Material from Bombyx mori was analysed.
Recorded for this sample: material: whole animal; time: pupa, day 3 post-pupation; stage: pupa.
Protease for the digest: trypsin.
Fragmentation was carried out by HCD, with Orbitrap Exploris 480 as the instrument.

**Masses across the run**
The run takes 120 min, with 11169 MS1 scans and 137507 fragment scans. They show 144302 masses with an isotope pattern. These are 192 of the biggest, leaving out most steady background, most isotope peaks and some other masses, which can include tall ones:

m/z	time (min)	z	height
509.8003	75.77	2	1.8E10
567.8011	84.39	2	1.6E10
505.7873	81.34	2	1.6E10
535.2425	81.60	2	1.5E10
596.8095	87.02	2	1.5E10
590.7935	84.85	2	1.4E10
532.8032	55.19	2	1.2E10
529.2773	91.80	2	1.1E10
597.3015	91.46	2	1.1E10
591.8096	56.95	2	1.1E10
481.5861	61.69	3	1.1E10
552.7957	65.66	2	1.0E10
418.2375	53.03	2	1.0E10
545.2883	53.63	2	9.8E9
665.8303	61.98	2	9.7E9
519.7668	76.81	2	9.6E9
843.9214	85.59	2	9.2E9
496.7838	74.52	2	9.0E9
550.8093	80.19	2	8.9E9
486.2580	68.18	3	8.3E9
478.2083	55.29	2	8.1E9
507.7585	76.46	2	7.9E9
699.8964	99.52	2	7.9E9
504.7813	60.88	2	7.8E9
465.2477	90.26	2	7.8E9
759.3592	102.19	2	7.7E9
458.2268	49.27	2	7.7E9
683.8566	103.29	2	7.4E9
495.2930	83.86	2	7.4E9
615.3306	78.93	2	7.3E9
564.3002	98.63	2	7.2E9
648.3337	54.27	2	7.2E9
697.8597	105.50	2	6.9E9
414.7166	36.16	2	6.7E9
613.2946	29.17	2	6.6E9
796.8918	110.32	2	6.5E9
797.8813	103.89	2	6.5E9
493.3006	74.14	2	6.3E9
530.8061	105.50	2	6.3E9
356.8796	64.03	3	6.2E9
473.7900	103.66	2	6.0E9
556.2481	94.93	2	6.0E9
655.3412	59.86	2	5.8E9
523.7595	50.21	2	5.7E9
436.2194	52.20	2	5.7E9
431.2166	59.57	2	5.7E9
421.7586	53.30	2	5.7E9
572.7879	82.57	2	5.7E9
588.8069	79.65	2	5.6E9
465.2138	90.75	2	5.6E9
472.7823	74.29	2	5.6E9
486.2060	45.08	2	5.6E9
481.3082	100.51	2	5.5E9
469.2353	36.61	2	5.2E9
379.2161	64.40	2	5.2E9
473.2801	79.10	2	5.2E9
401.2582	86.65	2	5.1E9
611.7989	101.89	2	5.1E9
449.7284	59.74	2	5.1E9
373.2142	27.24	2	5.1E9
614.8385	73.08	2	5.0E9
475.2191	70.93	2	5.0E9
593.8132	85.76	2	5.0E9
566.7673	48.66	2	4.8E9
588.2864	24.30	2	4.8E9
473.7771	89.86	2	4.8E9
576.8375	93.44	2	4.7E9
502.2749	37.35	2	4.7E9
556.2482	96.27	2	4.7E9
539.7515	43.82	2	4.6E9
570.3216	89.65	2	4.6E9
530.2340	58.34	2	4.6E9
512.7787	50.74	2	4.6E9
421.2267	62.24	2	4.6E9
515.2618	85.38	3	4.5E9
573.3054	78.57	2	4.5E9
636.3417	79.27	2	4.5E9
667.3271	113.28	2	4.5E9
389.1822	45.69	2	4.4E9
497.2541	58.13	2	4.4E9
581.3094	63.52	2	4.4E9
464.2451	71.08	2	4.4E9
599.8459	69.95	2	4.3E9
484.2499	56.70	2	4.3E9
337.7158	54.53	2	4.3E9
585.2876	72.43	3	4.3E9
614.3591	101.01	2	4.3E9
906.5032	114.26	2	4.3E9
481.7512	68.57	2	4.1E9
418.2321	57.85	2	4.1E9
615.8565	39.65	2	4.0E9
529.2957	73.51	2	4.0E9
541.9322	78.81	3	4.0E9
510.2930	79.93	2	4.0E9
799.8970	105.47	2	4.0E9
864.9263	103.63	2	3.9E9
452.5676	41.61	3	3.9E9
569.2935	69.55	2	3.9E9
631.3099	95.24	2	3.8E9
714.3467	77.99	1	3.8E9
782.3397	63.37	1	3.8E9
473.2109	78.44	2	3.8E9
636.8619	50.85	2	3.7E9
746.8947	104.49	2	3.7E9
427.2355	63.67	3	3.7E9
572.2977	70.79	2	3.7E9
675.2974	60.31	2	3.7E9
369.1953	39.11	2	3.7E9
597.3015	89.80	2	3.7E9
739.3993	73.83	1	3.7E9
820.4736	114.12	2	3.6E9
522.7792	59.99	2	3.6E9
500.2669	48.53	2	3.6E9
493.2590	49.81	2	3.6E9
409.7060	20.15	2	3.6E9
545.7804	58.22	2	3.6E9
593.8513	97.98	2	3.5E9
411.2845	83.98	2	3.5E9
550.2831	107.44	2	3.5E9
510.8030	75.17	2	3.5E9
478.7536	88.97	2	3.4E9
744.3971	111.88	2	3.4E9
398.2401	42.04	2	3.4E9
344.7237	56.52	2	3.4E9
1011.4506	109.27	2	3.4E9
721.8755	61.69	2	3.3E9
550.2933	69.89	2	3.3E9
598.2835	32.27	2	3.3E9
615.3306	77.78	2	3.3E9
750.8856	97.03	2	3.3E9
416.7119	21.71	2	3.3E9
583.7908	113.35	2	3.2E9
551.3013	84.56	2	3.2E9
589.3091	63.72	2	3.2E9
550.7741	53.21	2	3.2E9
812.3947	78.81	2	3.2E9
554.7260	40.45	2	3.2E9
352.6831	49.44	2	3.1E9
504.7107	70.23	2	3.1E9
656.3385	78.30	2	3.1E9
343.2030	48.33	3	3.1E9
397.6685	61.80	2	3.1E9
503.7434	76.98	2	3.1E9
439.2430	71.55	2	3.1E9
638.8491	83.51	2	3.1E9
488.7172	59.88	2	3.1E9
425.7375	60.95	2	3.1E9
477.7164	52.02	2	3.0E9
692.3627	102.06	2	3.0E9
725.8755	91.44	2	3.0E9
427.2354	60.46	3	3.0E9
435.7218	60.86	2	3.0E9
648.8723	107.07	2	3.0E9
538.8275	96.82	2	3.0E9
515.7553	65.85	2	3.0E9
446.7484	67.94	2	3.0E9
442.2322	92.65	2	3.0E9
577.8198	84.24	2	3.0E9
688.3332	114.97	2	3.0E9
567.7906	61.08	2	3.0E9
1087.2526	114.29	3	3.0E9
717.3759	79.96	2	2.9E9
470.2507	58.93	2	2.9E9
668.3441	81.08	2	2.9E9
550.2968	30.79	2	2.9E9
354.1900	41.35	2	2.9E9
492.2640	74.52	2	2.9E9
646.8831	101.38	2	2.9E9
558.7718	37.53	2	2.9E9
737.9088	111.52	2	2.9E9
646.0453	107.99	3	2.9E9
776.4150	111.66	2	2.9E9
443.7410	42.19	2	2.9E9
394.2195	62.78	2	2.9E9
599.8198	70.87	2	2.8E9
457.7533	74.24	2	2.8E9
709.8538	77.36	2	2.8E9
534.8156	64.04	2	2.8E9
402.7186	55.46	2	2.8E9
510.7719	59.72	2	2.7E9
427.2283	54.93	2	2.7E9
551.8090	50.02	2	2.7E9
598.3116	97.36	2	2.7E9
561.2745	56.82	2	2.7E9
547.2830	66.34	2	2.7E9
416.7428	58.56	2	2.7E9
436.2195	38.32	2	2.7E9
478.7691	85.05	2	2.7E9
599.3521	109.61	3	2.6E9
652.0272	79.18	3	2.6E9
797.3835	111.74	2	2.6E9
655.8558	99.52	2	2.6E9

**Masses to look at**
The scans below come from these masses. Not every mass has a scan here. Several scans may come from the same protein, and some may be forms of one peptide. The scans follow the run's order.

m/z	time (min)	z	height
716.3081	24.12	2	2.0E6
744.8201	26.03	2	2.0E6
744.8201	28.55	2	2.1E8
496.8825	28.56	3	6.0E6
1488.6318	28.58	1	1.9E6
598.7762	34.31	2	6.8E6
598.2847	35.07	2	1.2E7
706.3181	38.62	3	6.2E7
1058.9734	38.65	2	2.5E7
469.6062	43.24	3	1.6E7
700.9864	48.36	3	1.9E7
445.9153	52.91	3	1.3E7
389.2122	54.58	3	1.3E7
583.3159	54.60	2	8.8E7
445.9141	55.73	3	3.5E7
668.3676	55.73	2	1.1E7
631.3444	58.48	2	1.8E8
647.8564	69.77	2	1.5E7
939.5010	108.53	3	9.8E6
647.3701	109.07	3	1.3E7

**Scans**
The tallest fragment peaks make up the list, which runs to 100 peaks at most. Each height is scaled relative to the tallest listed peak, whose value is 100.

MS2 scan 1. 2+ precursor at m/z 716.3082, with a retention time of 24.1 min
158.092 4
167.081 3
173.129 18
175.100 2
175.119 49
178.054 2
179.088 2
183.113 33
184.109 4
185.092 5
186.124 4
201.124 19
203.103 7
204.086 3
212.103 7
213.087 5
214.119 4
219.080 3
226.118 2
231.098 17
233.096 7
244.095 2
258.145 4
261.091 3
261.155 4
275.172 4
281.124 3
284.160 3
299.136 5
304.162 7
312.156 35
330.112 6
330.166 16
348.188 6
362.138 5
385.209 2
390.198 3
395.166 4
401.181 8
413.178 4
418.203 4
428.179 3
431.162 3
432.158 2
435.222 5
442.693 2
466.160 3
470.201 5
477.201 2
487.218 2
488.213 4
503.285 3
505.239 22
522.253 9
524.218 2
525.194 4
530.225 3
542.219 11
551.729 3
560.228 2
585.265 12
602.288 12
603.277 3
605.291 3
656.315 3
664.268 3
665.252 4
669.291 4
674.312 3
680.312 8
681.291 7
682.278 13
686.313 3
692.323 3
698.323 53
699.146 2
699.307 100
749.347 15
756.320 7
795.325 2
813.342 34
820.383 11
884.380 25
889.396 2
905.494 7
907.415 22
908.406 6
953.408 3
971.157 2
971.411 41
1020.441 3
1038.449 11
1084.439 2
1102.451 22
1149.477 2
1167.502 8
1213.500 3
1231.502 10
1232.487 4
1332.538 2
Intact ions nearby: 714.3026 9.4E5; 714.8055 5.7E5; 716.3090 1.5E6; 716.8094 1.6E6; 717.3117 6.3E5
What each peak is:
- y10, 971.411
- b3-H2O, 312.156
- y8, 813.342
- b2-H2O, 183.113
- y9, 884.380
- y10-CH4SO, 907.415
- y11, 1102.451
- b2, 201.124
- a2, 173.129
- b3, 330.166
- y8-CH4SO, 749.347
- y9-CH4SO, 820.383
- y11-CH4SO, 1038.449
- y12, 1231.502
- y5, 522.253
- y12-CH4SO, 1167.502
- y7, 756.320
- y3, 348.188
- y4, 435.222
- TEM internal, 362.138
- y2, 261.155
- y6, 669.291
- y7-CH4SO, 692.323
- y11 2+, 551.729
- y6-CH4SO, 605.291
- b5-H2O, 530.225
- y10-H2O, 953.408
- y13, 1332.538
- y10-H2O 2+, 477.201
- y8-H2O, 795.325
- b11, 1084.439
- y9 2+, 442.693
Possible peptides:
  VTEMSAGSM(+15.99)SSSNK [near certain]

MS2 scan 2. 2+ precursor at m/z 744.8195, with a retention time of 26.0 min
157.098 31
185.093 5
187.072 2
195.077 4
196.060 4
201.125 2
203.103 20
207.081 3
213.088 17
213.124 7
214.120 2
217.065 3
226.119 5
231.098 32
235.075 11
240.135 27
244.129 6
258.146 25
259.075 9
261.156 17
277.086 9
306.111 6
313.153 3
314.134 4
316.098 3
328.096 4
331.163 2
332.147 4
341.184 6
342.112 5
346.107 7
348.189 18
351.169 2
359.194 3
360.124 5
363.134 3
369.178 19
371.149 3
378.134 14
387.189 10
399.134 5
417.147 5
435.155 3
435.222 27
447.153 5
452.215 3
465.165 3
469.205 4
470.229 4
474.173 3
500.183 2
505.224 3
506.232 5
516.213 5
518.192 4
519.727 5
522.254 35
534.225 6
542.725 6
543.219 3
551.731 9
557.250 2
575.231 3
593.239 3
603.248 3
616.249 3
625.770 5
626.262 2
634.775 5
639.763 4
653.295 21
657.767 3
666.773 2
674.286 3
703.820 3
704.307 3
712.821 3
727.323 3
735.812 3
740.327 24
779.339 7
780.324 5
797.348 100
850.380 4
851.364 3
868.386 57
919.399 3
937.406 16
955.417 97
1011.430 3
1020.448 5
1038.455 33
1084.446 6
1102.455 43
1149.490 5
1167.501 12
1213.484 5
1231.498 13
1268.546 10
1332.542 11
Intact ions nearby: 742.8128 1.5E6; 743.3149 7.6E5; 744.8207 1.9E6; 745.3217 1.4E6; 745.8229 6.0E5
Against scan 1, this peptide measures about 57.02 Da heavier. Shared peaks include scan 1's y2, y3, y4, y5, y11, y11 2+, y12 and y13. Shifted by that mass: scan 1's b2 to 258.146 (b3 here), b3 to 387.189 (b4 here).
What each peak is:
- y8, 797.348
- y10, 955.417
- y9, 868.386
- y11, 1102.455
- y5, 522.254
- y11-CH4SO, 1038.455
- TE internal, 231.098
- b2, 157.098
- y4, 435.222
- b3-H2O, 240.135
- b3, 258.146
- y7, 740.327
- y6, 653.295
- TE-CO internal, 203.103
- b4-H2O, 369.178
- y3, 348.189
- y2, 261.156
- TE-H2O internal, 213.088
- y10-H2O, 937.406
- TEM(+15.99) internal, 378.134
- y12, 1231.498
- y12-CH4SO, 1167.501
- M(+15.99)S internal, 235.075
- y13, 1332.542
- b4, 387.189
- y13-CH4SO, 1268.546
- EM(+15.99)-H2O internal, 259.075
- y11 2+, 551.731
- EM(+15.99) internal, 277.086
- y8-H2O, 779.339
- y11-H2O, 1084.446
- y2-NH3, 244.129
- b5, 534.225
- y11-H2O 2+, 542.725
- M(+15.99)SA internal, 306.111
- y12-H2O, 1213.484
- y11-CH4SO 2+, 519.727
- y13-CH4SO 2+, 634.775
- TEM(+15.99)-H2O internal, 360.124
- y8-NH3, 780.324
- b5-H2O, 516.213
- a5, 506.232
- y10-H2O 2+, 469.205
- b5-CH4SO, 470.229
- y9-H2O, 850.380
- precursor-H2O 2+, 735.812
- TEM(+15.99)S internal, 465.165
- y11-NH3 2+, 543.219
- a4, 359.194
- EM(+15.99)SA internal, 435.155
- M(+15.99)S-H2O internal, 217.065
- b7-H2O, 674.286
- y13-H2O 2+, 657.767
- b6-H2O, 603.248
- y5-NH3, 505.224
- M(+15.99)S-CO internal, 207.081
- y9-NH3, 851.364
- precursor-CH4SO 2+, 712.821
- M(+15.99)SAG internal, 363.134
- y12 2+, 616.249
- y3-NH3, 331.163
- VT internal, 201.125
- y13 2+, 666.773
Possible peptides:
  GVTEM(+15.99)SAGSMSSSNK [near certain]

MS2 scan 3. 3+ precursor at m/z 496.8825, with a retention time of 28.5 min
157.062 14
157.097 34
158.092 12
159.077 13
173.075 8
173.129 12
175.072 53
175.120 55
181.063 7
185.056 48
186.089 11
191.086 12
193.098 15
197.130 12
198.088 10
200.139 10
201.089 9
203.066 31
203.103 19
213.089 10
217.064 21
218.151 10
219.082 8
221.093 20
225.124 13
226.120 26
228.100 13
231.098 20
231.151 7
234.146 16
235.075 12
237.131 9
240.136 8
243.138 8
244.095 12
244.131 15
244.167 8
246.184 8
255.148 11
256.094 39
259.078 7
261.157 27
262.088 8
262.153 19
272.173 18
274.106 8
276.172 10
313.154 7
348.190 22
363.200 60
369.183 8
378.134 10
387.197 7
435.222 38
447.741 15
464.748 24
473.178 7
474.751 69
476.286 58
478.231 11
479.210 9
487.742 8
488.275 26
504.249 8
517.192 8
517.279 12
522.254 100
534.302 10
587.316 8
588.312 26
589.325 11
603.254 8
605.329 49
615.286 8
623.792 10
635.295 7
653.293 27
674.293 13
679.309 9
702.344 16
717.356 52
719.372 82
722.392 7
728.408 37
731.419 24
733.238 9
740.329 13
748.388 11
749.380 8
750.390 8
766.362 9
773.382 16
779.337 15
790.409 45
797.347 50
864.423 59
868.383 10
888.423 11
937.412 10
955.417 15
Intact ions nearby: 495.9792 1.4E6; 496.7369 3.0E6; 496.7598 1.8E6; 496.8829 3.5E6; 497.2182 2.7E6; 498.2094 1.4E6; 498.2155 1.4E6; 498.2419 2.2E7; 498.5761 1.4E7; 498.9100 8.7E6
Same neutral mass as scan 2, at another charge, but 3 min later. Recurring here: scan 2's y3, y4, y5, y6, y7, y8, y9 and y10.
What each peak is:
- y5, 522.254
- y8, 797.347
- y4, 435.222
- b2, 157.097
- y6, 653.293
- y2, 261.157
- y3, 348.190
- y10, 955.417
- y8-H2O, 779.337
- y2-NH3, 244.131
- y7, 740.329
- TEM(+15.99) internal, 378.134
- y10-H2O, 937.412
- y9, 868.383
- b3-H2O, 240.136
- b6-H2O, 603.254
- b4-H2O, 369.183
- y5-H2O, 504.249
Possible peptides:
  GVTEM(+15.99)SAGSMSSSNK [near certain]

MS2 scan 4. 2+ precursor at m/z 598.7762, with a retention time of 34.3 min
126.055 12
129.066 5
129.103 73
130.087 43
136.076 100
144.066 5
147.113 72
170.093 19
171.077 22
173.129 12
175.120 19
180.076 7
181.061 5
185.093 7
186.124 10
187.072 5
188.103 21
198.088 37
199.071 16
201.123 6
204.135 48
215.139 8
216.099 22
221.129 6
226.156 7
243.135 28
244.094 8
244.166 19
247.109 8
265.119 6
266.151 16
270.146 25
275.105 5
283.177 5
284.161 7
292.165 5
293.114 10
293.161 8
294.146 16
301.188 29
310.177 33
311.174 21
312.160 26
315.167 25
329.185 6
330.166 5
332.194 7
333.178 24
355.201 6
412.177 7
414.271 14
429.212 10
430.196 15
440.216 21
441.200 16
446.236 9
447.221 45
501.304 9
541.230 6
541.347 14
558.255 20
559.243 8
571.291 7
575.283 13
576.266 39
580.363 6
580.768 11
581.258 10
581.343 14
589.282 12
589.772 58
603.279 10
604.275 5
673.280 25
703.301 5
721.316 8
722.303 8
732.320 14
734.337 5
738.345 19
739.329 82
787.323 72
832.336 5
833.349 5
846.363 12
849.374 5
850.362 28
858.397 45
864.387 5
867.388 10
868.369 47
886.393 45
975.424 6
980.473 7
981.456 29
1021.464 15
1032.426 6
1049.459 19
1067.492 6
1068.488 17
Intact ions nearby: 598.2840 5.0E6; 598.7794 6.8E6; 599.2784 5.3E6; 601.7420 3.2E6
What each peak is:
- immonium Y, 136.076
- y6, 739.329
- y1-H2O, 129.103
- y1, 147.113
- precursor-H2O 2+, 589.772
- y2, 204.135
- y7, 868.369
- y4, 447.221
- y1-NH3, 130.087
- y5, 576.266
- b2-H2O, 198.088
- a3, 301.188
- y8, 981.456
- y7-H2O, 850.362
- LE internal, 243.135
- b3-NH3, 312.160
- y3-H2O, 315.167
- y3, 333.178
- b2, 216.099
- a2, 188.103
- b4-H2O, 440.216
- b3-H2O, 311.174
- y5-H2O, 558.255
- y9, 1068.488
- b2-NH3, 199.071
- b4-NH3, 441.200
- y4-NH3, 430.196
- b6-H2O, 732.320
- b7-H2O, 846.363
- SL-CO internal, 173.129
- y4-H2O, 429.212
- y2-H2O, 186.124
- EY internal, 293.114
- b5-H2O, 603.279
- y5-NH3, 559.243
- LE-CO internal, 215.139
- y6-NH3, 722.303
- EN internal, 244.094
- y6-H2O, 721.316
- b9-H2O, 1032.426
- SL internal, 201.123
- b3, 329.185
- EY-CO internal, 265.119
- SLE internal, 330.166
- EY-H2O internal, 275.105
- Q(+0.98)G internal, 187.072
Possible peptides:
  QSLEYENQ(+0.98)GK [likely]
  QSLEYEN(+0.98)QGK [long shot]
Too few site-determining ions to place the modification firmly.

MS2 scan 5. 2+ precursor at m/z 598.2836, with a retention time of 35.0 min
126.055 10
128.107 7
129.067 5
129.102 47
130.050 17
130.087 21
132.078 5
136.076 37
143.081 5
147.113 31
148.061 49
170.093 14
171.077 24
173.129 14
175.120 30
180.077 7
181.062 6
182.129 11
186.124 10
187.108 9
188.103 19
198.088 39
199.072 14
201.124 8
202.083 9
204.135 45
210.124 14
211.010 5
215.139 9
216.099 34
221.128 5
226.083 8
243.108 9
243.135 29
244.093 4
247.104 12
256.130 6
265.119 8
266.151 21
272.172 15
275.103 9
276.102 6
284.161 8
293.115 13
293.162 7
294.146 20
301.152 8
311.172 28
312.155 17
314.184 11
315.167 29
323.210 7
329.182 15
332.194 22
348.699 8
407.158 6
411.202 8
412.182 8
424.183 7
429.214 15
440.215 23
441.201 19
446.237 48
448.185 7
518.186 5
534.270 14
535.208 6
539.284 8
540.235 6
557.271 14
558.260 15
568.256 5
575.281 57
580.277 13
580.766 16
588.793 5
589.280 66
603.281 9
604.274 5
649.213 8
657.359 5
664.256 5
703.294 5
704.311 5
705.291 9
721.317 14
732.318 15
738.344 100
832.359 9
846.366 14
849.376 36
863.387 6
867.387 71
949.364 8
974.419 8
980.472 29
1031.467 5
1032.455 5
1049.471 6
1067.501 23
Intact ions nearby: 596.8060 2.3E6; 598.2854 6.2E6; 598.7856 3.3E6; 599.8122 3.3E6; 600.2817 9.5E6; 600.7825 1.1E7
What each peak is:
- y6, 738.344
- y7, 867.387
- precursor-H2O 2+, 589.280
- y5, 575.281
- y4, 446.237
- y1-H2O, 129.102
- y2, 204.135
- b2-H2O, 198.088
- immonium Y, 136.076
- y7-H2O, 849.376
- b2, 216.099
- y1, 147.113
- y8, 980.472
- LE internal, 243.135
- y3-NH3, 315.167
- b3-H2O, 311.172
- y9, 1067.501
- b4-H2O, 440.215
- y3, 332.194
- y1-NH3, 130.087
- a2, 188.103
- b4-NH3, 441.201
- b3-NH3, 312.155
- b6-H2O, 732.318
- y4-NH3, 429.214
- b3, 329.182
- SL-CO internal, 173.129
- b2-NH3, 199.072
- y5-H2O, 557.271
- b7-H2O, 846.366
- y6-NH3, 721.317
- EY internal, 293.115
- y3-H2O, 314.184
- y2-H2O, 186.124
- EY-H2O internal, 275.103
- LE-CO internal, 215.139
- b5-H2O, 603.281
- NQ internal, 243.108
- y2-NH3, 187.108
- SL internal, 201.124
- b8-H2O, 974.419
- EN-H2O internal, 226.083
- EY-CO internal, 265.119
- YEN internal, 407.158
- EN internal, 244.093
Possible peptides:
  QSLEYENQGK [near certain]

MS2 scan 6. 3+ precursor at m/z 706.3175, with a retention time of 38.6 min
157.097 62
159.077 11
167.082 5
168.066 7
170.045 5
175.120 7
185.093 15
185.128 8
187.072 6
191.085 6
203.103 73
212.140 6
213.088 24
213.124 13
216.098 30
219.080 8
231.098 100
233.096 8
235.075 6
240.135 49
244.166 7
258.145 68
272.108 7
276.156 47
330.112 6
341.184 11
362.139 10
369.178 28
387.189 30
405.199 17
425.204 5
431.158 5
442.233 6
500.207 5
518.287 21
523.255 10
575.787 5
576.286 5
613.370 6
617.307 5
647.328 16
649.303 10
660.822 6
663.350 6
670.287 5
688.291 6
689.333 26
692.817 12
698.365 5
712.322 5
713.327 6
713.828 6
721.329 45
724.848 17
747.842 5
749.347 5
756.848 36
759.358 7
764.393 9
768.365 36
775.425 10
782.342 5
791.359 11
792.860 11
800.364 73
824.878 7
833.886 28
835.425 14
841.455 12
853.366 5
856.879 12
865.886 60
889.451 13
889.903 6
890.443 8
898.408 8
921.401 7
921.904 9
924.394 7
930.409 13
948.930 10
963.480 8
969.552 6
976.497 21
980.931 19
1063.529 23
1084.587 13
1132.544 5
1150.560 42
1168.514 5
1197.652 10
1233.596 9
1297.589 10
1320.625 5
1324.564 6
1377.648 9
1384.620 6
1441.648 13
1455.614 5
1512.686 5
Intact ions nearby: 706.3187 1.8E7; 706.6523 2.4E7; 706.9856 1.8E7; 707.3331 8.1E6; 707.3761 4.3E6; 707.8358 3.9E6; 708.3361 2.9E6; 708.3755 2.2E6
Relative to scan 3, this peptide measures about 628.31 Da heavier. Recurring here: that scan's b2. Shifted by that mass: scan 3's y3 to 976.497 (y8 here), y4 to 1063.529 (y9 here), y5 to 1150.560 (y10 here).
What each peak is:
- TE internal, 231.098
- y15 2+, 800.364
- y3 2+, 203.103
- b3, 258.145
- b2, 157.097
- y16 2+, 865.886
- b3-H2O, 240.135
- y2, 276.156
- y13 2+, 721.329
- y10, 1150.560
- y14 2+, 756.848
- y15-CH4SO 2+, 768.365
- SAG internal, 216.098
- b4, 387.189
- b4-H2O, 369.178
- y16-CH4SO 2+, 833.886
- y13-CH4SO 2+, 689.333
- TE-H2O internal, 213.088
- y9, 1063.529
- y8, 976.497
- y4, 518.287
- y18 2+, 980.931
- y3, 405.199
- y14-CH4SO 2+, 724.848
- y5, 647.328
- y17 2+, 930.409
- y13, 1441.648
- y12 2+, 692.817
- b17 2+, 856.879
- SA internal, 159.077
- y15-H2O 2+, 791.359
- y18-CH4SO 2+, 948.930
- y11 2+, 649.303
- TEM internal, 362.139
- y6, 775.425
- y11, 1297.589
- b18 2+ iso1, 921.904
- y13-CH4SO, 1377.648
- y11-CH4SO, 1233.596
- MS internal, 219.080
- y17-CH4SO 2+, 898.408
- b18 2+, 921.401
- SM(+15.99) internal, 235.075
- y12-CH4SO 2+, 660.822
- MS-CO internal, 191.085
- y12, 1384.620
- y10-H2O, 1132.544
- y13-H2O 2+, 712.322
- y12-CH4SO, 1320.625
- y10 2+ iso1, 576.286
- y10 2+, 575.787
- y11-CH4SO 2+, 617.307
- y14-H2O 2+, 747.842
- y14, 1512.686
Possible peptides:
  GVTEMSAGSM(+15.99)SSSNKELEEK [near certain]

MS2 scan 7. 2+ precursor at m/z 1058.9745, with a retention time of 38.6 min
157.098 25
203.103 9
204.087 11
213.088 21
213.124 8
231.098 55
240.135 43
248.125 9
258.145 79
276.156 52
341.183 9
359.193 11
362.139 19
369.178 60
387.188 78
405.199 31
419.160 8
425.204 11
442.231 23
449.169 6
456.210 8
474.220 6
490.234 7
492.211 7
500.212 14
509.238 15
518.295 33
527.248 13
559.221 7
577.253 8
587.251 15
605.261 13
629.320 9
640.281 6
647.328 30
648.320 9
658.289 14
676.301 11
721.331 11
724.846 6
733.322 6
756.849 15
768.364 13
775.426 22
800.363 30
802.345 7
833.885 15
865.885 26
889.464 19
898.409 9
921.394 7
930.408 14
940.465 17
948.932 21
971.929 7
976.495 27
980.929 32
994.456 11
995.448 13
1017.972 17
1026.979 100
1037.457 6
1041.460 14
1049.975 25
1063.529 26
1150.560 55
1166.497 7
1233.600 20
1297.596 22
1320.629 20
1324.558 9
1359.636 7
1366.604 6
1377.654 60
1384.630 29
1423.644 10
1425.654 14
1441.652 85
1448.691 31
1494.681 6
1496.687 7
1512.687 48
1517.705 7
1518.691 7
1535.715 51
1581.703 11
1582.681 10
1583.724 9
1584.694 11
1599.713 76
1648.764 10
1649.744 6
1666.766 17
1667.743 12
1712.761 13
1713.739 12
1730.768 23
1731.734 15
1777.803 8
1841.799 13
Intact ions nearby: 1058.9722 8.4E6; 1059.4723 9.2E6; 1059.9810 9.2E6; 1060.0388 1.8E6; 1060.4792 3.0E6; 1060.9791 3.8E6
Same neutral mass as scan 6, in a different charge state and at about the same time. The peaks in common include scan 6's y13, y13 2+, y14, y14 2+, y15 2+, y16 2+, y17 2+ and y18 2+.
What each peak is:
- precursor-CH4SO 2+, 1026.979
- y13, 1441.652
- b3, 258.145
- b4, 387.188
- y15, 1599.713
- y13-CH4SO, 1377.654
- b4-H2O, 369.178
- TE internal, 231.098
- y10, 1150.560
- y2, 276.156
- y15-CH4SO, 1535.715
- y14, 1512.687
- b3-H2O, 240.135
- y18 2+, 980.929
- y14-CH4SO, 1448.691
- y3, 405.199
- y5, 647.328
- y15 2+, 800.363
- y12, 1384.630
- y8, 976.495
- y9, 1063.529
- y16 2+, 865.885
- precursor-H2O 2+, 1049.975
- b2, 157.098
- y16, 1730.768
- y6, 775.426
- y11, 1297.596
- TE-H2O internal, 213.088
- y18-CH4SO 2+, 948.932
- y11-CH4SO, 1233.600
- y12-CH4SO, 1320.629
- TEM internal, 362.139
- y7, 889.464
- y16-CH4SO, 1666.766
- y14 2+, 756.849
- b6-H2O, 587.251
- y16-CH4SO 2+, 833.885
- y17 2+, 930.408
- b7-H2O, 658.289
- b6, 605.261
- b17, 1712.761
- y15-CH4SO 2+, 768.364
- b18, 1841.799
- y16-NH3, 1713.739
- y13 2+, 721.331
- y15-H2O, 1581.703
- b7, 676.301
- a4, 359.193
- y13-H2O, 1423.644
- y15-NH3, 1582.681
- TE-CO internal, 203.103
- y17-CH4SO 2+, 898.409
- y5-H2O, 629.320
- b18-CH4SO, 1777.803
- EMSA internal, 419.160
- y18-H2O 2+, 971.929
- b9-H2O, 802.345
- b18 2+, 921.394
- TEMS internal, 449.169
- y14-CH4SO 2+, 724.846
- b8, 733.322
- y14-H2O, 1494.681
Possible peptides:
  GVTEMSAGSM(+15.99)SSSNKELEEK [near certain]

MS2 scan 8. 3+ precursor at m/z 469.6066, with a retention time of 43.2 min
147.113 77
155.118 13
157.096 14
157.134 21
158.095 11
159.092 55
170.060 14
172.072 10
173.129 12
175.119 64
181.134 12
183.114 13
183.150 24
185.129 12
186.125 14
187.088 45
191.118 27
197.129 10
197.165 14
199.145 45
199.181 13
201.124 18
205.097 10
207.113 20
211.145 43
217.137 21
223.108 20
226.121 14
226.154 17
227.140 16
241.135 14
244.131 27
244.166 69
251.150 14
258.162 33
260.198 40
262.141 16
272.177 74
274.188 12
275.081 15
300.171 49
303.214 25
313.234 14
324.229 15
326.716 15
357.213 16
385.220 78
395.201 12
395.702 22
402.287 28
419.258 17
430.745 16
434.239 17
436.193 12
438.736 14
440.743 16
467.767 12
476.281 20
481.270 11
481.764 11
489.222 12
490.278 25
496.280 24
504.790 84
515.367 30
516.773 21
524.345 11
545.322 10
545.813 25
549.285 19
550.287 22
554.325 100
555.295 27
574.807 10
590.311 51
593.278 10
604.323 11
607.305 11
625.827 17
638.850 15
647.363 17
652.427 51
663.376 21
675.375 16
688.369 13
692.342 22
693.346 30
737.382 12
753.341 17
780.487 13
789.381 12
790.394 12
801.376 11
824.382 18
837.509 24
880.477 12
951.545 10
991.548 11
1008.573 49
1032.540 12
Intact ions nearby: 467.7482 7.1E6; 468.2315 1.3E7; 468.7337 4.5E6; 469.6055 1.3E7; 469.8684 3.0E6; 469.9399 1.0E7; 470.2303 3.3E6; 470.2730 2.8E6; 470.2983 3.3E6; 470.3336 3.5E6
What each peak is:
- y10 2+, 554.325
- y9 2+, 504.790
- y1, 147.113
- a2, 272.177
- immonium W, 159.092
- y5, 652.427
- y9, 1008.573
- b2, 300.171
- y4, 515.367
- y3, 402.287
- y10-NH3 2+, 545.813
- y2, 303.214
- y9-NH3 2+, 496.280
- y7, 837.509
- y8 2+, 476.281
- y11 2+, 647.363
- y7 2+, 419.258
- y11-NH3 2+, 638.850
- y5 2+, 326.716
- y6, 780.487
- b7-H2O, 737.382
- y8-NH3 2+, 467.767
- y9-NH3, 991.548
- y8, 951.545
Possible peptides:
  LWVGNGQHIVRK [near certain]

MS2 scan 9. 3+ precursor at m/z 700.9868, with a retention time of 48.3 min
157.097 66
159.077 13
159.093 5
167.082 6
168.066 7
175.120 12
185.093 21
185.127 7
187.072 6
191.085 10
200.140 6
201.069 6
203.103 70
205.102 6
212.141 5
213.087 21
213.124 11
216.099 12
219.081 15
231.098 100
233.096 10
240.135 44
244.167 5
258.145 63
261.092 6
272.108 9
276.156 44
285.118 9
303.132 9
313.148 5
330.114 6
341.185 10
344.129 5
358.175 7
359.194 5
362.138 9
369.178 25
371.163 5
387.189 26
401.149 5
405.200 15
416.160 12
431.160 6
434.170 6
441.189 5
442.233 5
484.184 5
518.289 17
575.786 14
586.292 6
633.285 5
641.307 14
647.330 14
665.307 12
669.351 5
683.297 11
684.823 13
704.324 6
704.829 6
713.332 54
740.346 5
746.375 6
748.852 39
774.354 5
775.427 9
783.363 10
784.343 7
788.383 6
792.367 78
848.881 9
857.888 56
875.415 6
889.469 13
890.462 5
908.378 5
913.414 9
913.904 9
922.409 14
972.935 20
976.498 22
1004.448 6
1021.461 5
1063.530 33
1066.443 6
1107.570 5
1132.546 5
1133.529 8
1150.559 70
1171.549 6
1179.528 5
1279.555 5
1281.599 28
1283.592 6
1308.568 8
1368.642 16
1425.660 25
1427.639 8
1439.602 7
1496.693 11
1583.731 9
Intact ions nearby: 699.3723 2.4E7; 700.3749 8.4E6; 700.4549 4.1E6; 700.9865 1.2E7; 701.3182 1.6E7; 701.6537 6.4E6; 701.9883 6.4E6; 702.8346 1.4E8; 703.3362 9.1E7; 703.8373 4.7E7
Against scan 6, the neutral mass is about 15.99 Da lighter. Recurring here: that scan's y3 2+, y4, y5, y6, y8, y9, y10 and y10 2+. Moved by the same mass, divided by the ion's charge: scan 6's b17 2+ to 848.881, y11 to 1281.599, y11 2+ to 641.307, y12 to 1368.642, y12 2+ to 684.823.
What each peak is:
- TE internal, 231.098
- y15 2+, 792.367
- y10, 1150.559
- y3 2+, 203.103
- b2, 157.097
- b3, 258.145
- y16 2+, 857.888
- y13 2+, 713.332
- y2, 276.156
- b3-H2O, 240.135
- y14 2+, 748.852
- y9, 1063.530
- y11, 1281.599
- b4, 387.189
- y13, 1425.660
- b4-H2O, 369.178
- y8, 976.498
- TE-H2O internal, 213.087
- y18 2+, 972.935
- y4, 518.289
- y12, 1368.642
- MS internal, 219.081
- y3, 405.200
- y11 2+, 641.307
- y17 2+, 922.409
- y10 2+, 575.786
- y5, 647.330
- y12 2+, 684.823
- SA internal, 159.077
- y7, 889.469
- SAG internal, 216.099
- y14, 1496.693
- EM-CO internal, 233.096
- y15-H2O 2+, 783.363
- MS-CO internal, 191.085
- TEM internal, 362.138
- y6, 775.427
- y15, 1583.731
- y17-NH3 2+, 913.904
- SAGS internal, 303.132
- b17 2+, 848.881
- y10-NH3, 1133.529
- y13-H2O 2+ iso1, 704.829
- y13-H2O 2+, 704.324
- EM internal, 261.092
- MS-H2O internal, 201.069
- y14-NH3 2+, 740.346
- y10-H2O, 1132.546
- TEM-H2O internal, 344.129
- a4, 359.194
Possible peptides:
  GVTEMSAGSMSSSNKELEEK [near certain]

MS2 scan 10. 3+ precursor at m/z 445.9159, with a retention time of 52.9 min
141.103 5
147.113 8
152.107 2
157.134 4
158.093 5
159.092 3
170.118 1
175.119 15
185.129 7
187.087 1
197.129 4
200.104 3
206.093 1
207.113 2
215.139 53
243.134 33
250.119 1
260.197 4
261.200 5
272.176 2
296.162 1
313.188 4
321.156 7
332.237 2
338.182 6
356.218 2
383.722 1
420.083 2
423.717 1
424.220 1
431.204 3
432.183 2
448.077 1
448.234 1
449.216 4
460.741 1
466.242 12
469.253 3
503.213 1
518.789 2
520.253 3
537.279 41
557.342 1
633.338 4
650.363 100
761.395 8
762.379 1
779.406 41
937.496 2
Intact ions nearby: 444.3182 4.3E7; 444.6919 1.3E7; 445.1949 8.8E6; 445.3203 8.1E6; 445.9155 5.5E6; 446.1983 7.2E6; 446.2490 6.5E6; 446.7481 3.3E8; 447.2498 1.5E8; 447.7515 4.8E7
What each peak is:
- y1, 175.119
- y1-NH3, 158.093
- y8 2+, 469.253
- immonium W, 159.092
- y9 2+, 518.789
- a2, 272.176
- y8, 937.496
- y6 2+, 383.722
- y8-NH3 2+, 460.741
Possible peptides:
  LWVGNGQH(+57.02)IVR [long shot]

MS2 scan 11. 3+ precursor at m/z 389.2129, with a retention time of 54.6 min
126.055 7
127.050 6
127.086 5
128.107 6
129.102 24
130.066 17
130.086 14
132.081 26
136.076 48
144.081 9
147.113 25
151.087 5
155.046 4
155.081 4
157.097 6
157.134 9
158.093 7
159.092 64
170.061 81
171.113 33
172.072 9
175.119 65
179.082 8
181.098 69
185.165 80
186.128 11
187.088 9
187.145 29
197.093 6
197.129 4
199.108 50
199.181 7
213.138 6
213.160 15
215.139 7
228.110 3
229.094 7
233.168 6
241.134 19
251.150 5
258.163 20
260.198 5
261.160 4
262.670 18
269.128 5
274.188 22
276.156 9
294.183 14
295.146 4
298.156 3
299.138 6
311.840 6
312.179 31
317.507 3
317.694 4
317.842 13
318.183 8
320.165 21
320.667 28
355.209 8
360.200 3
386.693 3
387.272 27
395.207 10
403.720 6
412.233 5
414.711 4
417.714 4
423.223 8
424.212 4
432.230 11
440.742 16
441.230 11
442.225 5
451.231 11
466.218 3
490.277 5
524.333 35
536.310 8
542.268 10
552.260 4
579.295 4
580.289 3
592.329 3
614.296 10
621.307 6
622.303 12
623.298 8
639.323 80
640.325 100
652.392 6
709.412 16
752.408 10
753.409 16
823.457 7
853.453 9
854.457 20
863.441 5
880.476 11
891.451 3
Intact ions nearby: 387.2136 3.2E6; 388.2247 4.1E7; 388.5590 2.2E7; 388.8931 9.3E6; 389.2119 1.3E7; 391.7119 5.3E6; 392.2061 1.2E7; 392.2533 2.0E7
What each peak is:
- y1, 175.119
- immonium W, 159.092
- y4, 524.333
- y3, 387.272
- y2, 274.188
- a2, 258.163
- y4 2+, 262.670
- y8 2+, 440.742
- y6, 709.412
- y8, 880.476
- y8-NH3 2+, 432.230
- y5-NH3 2+, 318.183
- y6 2+, 355.209
- GNG internal, 229.094
- y1-NH3, 158.093
- y7, 823.457
- y5, 652.392
- y7-NH3 2+, 403.720
- y9 2+, 490.277
- y7 2+, 412.233
Possible peptides:
  WVGNGQHIVR [near certain]

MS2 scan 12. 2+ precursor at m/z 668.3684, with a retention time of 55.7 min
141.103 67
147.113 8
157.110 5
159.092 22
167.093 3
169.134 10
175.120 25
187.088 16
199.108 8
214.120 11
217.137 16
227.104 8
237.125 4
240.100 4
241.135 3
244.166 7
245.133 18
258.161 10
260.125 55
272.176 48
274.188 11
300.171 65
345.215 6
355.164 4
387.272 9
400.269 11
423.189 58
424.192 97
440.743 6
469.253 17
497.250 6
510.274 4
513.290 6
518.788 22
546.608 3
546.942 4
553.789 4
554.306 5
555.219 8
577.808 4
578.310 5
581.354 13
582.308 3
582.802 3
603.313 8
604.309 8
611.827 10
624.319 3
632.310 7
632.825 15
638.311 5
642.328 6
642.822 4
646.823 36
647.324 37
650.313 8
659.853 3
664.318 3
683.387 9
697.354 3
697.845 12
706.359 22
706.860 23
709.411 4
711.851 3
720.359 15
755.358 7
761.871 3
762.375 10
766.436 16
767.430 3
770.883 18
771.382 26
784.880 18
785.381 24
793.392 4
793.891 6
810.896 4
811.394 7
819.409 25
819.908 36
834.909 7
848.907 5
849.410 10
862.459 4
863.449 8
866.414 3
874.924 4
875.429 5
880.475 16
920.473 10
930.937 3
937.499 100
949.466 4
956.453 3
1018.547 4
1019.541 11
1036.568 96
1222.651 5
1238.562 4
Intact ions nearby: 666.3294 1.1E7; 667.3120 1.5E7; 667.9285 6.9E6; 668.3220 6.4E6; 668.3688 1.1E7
Relative to scan 8, this peptide measures about 71.08 Da lighter. The peaks in common include scan 8's b2. Shifted by that mass, divided by the ion's charge: scan 8's y5 to 581.354 (y4 here), y6 to 709.411 (y5 here), y7 to 766.436 (y6 here), y8 to 880.475 (y7 here), y8 2+ to 440.743 (y7 2+ here).
What each peak is:
- y8, 937.499
- y9, 1036.568
- b2, 300.171
- a2, 272.176
- y1, 175.120
- y9 2+, 518.788
- immonium W, 159.092
- y8 2+, 469.253
- y6, 766.436
- y7, 880.475
- y4, 581.354
- y9-NH3, 1019.541
- y2, 274.188
- y10 2+, 611.827
- y8-NH3, 920.473
- y3, 387.272
- y10-NH3 2+, 603.313
- y7-NH3, 863.449
- y7 2+, 440.743
- y10, 1222.651
- y1-H2O, 157.110
- b8, 949.466
- y5, 709.411
- y9-NH3 2+, 510.274
- precursor-NH3 2+, 659.853
Possible peptides:
  LWVGNGQH(+57.02)IVR [very likely]

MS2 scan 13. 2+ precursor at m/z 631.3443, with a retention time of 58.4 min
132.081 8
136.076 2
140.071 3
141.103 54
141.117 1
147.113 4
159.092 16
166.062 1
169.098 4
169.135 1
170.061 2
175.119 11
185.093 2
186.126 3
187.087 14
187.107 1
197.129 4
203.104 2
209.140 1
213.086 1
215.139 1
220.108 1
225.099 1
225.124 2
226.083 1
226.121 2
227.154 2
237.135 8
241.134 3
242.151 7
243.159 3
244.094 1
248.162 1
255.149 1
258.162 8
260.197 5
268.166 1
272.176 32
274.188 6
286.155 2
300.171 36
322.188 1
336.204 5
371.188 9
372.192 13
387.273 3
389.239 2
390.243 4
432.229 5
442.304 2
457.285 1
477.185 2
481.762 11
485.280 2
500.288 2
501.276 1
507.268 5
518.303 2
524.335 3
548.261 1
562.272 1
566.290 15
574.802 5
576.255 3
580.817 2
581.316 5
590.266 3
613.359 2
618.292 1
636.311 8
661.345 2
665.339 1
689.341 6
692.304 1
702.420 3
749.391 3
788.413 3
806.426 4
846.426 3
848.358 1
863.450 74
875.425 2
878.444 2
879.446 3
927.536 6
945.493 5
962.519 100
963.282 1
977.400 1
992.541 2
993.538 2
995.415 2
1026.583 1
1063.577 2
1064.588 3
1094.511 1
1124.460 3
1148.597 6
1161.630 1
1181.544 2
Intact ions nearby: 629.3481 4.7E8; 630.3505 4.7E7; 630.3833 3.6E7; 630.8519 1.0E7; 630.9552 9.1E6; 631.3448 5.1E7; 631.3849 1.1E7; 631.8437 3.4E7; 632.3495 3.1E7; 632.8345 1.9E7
Compared with scan 12, the neutral mass is about 74.05 Da lighter. The peaks in common include that scan's b2, y1, y2 and y3. Moved by the same mass, divided by the ion's charge: that scan's b8 to 875.425, y7 to 806.426, y8 to 863.450, y8 2+ to 432.229, y9 to 962.519.
What each peak is:
- y9, 962.519
- y8, 863.450
- b2, 300.171
- a2, 272.176
- immonium W, 159.092
- y10-NH3 2+, 566.290
- y1, 175.119
- y9 2+, 481.762
- WV-CO internal, 258.162
- y10, 1148.597
- y2, 274.188
- y9-NH3, 945.493
- y8 2+, 432.229
- y10 2+, 574.802
- y7, 806.426
- y4, 524.335
- y8-NH3, 846.426
- y3, 387.273
- WV internal, 286.155
- b8, 875.425
Possible peptides:
  LWVGN(-17.03)GQHIVR [toss-up]
  LWVGNGQ(-17.03)HIVR [long shot]
Too few site-determining ions to place the modification firmly.

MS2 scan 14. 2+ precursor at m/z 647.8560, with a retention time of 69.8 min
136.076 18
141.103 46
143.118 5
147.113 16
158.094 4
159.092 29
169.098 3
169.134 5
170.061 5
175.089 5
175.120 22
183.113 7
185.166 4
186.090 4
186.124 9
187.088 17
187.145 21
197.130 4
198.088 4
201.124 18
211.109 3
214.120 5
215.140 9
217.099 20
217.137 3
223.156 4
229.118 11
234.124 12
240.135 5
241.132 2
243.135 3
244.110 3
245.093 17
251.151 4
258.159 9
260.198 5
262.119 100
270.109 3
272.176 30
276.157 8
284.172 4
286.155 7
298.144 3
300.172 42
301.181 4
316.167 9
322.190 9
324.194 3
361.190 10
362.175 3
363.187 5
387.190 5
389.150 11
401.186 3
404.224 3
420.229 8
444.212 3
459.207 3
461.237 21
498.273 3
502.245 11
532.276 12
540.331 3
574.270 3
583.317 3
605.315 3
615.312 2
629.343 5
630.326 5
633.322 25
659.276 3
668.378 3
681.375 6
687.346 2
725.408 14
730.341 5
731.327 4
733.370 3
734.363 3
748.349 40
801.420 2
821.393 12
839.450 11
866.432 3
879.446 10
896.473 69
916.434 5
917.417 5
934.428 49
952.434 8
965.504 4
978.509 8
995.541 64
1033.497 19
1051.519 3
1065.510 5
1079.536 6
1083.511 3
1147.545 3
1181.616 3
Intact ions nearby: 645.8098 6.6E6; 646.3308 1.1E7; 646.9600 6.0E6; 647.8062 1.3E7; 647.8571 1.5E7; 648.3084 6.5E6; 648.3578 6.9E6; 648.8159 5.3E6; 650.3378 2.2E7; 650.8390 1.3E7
Against scan 12, this peptide measures about 41.02 Da lighter. Shared peaks include that scan's b2 and y1. Shifted by that mass, divided by the ion's charge: scan 12's y4 to 540.331, y6 to 725.408, y7 to 839.450, y7 2+ to 420.229, y8 to 896.473.
What each peak is:
- y8, 896.473
- y9, 995.541
- b2, 300.172
- a2, 272.176
- immonium W, 159.092
- y1, 175.120
- y6, 725.408
- y7, 839.450
- y8-NH3, 879.446
- y7 2+, 420.229
- y9-NH3, 978.509
- y1-NH3, 158.094
- y10, 1181.616
- y4, 540.331
- y9 2+, 498.273
Possible peptides:
  LWVGNGQH(+15.99)IVR [likely]

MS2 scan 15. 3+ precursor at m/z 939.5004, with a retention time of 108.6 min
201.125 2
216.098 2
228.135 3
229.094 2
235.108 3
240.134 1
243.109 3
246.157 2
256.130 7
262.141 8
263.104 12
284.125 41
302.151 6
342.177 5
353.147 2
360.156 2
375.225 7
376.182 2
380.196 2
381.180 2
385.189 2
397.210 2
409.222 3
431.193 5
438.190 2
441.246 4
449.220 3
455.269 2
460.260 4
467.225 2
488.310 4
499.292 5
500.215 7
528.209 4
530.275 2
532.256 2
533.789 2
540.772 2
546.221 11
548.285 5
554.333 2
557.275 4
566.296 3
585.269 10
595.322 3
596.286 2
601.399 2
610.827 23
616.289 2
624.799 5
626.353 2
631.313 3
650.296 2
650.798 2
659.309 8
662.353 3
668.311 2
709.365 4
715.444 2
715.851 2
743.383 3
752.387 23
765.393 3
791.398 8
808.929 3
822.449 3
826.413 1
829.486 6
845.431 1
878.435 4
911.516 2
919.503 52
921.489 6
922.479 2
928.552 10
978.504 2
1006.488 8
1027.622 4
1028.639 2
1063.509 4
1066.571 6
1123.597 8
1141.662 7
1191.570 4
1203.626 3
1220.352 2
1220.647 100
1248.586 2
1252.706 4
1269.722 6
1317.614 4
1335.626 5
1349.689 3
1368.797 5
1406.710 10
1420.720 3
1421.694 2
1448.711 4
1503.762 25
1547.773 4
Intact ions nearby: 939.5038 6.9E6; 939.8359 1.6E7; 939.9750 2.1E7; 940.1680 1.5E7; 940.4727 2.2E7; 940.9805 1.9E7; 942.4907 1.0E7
What each peak is:
- y8, 928.552
- y2, 262.141
- y3, 375.225
- y10, 1141.662
- y11, 1269.722
- y7, 829.486
- y4, 488.310
- y9, 1027.622
- y11-NH3, 1252.706
- b14, 1547.773
- b14-H2O 2+, 765.393
- b2, 216.098
- y6, 715.444
- y5, 601.399
- y8-NH3, 911.516
- y11-H2O 2+, 626.353
Possible peptides:
  QSLEYENQGKGSIIQNVVNNLIIDK [very likely]

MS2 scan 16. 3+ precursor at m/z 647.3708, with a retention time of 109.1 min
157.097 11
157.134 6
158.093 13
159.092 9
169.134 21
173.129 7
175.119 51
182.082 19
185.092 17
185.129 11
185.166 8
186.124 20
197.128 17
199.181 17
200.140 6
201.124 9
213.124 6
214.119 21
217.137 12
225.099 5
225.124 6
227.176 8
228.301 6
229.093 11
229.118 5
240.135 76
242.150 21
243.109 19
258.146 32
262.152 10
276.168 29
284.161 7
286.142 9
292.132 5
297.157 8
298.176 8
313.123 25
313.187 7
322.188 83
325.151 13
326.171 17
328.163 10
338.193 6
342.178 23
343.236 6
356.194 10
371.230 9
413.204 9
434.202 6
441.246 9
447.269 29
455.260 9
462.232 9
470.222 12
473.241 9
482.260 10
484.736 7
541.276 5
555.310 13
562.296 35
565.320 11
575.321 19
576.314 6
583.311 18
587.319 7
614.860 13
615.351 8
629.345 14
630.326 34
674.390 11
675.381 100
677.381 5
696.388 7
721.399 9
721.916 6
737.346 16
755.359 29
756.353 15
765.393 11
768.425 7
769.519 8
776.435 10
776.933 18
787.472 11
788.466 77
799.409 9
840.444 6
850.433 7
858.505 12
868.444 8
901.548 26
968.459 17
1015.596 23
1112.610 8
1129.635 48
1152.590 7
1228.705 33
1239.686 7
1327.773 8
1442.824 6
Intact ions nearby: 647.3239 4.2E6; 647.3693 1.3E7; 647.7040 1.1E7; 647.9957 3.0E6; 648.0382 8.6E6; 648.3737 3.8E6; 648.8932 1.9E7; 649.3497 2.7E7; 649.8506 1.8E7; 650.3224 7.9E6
What each peak is:
- y5, 675.381
- y6, 788.466
- b3-H2O, 240.135
- y1, 175.119
- y9, 1129.635
- y4, 562.296
- y10, 1228.705
- b3, 258.146
- y3, 447.269
- y7, 901.548
- y8, 1015.596
- QNV internal, 342.178
- NV internal, 214.119
- IQ internal, 242.150
- NV-CO internal, 186.124
- QN internal, 243.109
- y13-NH3 2+, 776.933
- II-CO internal, 199.181
- y1-NH3, 158.093
- y10 2+, 614.860
- NN internal, 229.093
- y9 2+, 565.320
- y13-H2O 2+, 776.435
- b5-NH3, 482.260
- y2, 262.152
- VNN internal, 328.163
- IQN internal, 356.194
- b4, 371.230
- IQNV internal, 455.260
- QNVV internal, 441.246
- SI internal, 201.124
- y9-NH3, 1112.610
- II internal, 227.176
- y11, 1327.773
- NVV internal, 313.187
- SI-CO internal, 173.129
- y5 2+, 338.193
- a4, 343.236
- ID internal, 229.118
Possible peptides:
  GSIIQNVVNNLIIDK(+57.02)SR [very likely]

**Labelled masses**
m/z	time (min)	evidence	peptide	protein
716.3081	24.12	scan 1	VTEMSAGSM(+15.99)SSSNK	LP4
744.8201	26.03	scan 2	GVTEM(+15.99)SAGSMSSSNK	LP4
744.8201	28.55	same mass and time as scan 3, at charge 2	GVTEM(+15.99)SAGSMSSSNK	LP4
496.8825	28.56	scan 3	GVTEM(+15.99)SAGSMSSSNK	LP4
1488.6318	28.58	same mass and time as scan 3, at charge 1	GVTEM(+15.99)SAGSMSSSNK	LP4
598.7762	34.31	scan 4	QSLEYENQ(+0.98)GK (site uncertain)	LP4 (or a close relative)
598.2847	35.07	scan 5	QSLEYENQGK	LP4 (or a close relative)
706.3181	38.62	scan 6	GVTEMSAGSM(+15.99)SSSNKELEEK	LP4
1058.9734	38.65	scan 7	GVTEMSAGSM(+15.99)SSSNKELEEK	LP4
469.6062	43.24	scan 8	LWVGNGQHIVRK	LP4 (or a close relative)
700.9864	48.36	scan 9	GVTEMSAGSMSSSNKELEEK	LP4
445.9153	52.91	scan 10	LWVGNGQH(+57.02)IVR (only a guess)	LP4 (or a close relative), if the peptide is right
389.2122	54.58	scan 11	WVGNGQHIVR	LP4 (or a close relative)
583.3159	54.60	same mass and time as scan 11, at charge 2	WVGNGQHIVR	LP4 (or a close relative)
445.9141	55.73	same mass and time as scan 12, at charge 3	LWVGNGQH(+57.02)IVR	LP4 (or a close relative)
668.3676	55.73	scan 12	LWVGNGQH(+57.02)IVR	LP4 (or a close relative)
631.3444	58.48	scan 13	LWVGN(-17.03)GQHIVR (uncertain)	LP4 (or a close relative), if the peptide is right
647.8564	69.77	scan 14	LWVGNGQH(+15.99)IVR (uncertain)	LP4 (or a close relative), if the peptide is right
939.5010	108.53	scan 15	QSLEYENQGKGSIIQNVVNNLIIDK	LP4
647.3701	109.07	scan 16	GSIIQNVVNNLIIDK(+57.02)SR	LP4

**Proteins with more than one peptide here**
- Scans 1, 2, 3, 4, 5, 6, 7, 8, 9, 11, 12, 15 and 16: 9 peptides of Low molecular mass lipoprotein 4 (LP4, Q00801). These scans cover residues 17-36, 52-78 and 87-98 of its 263 residues. 4 of the peptides could also come from a close relative. Scans 10, 13 and 14 may belong here too.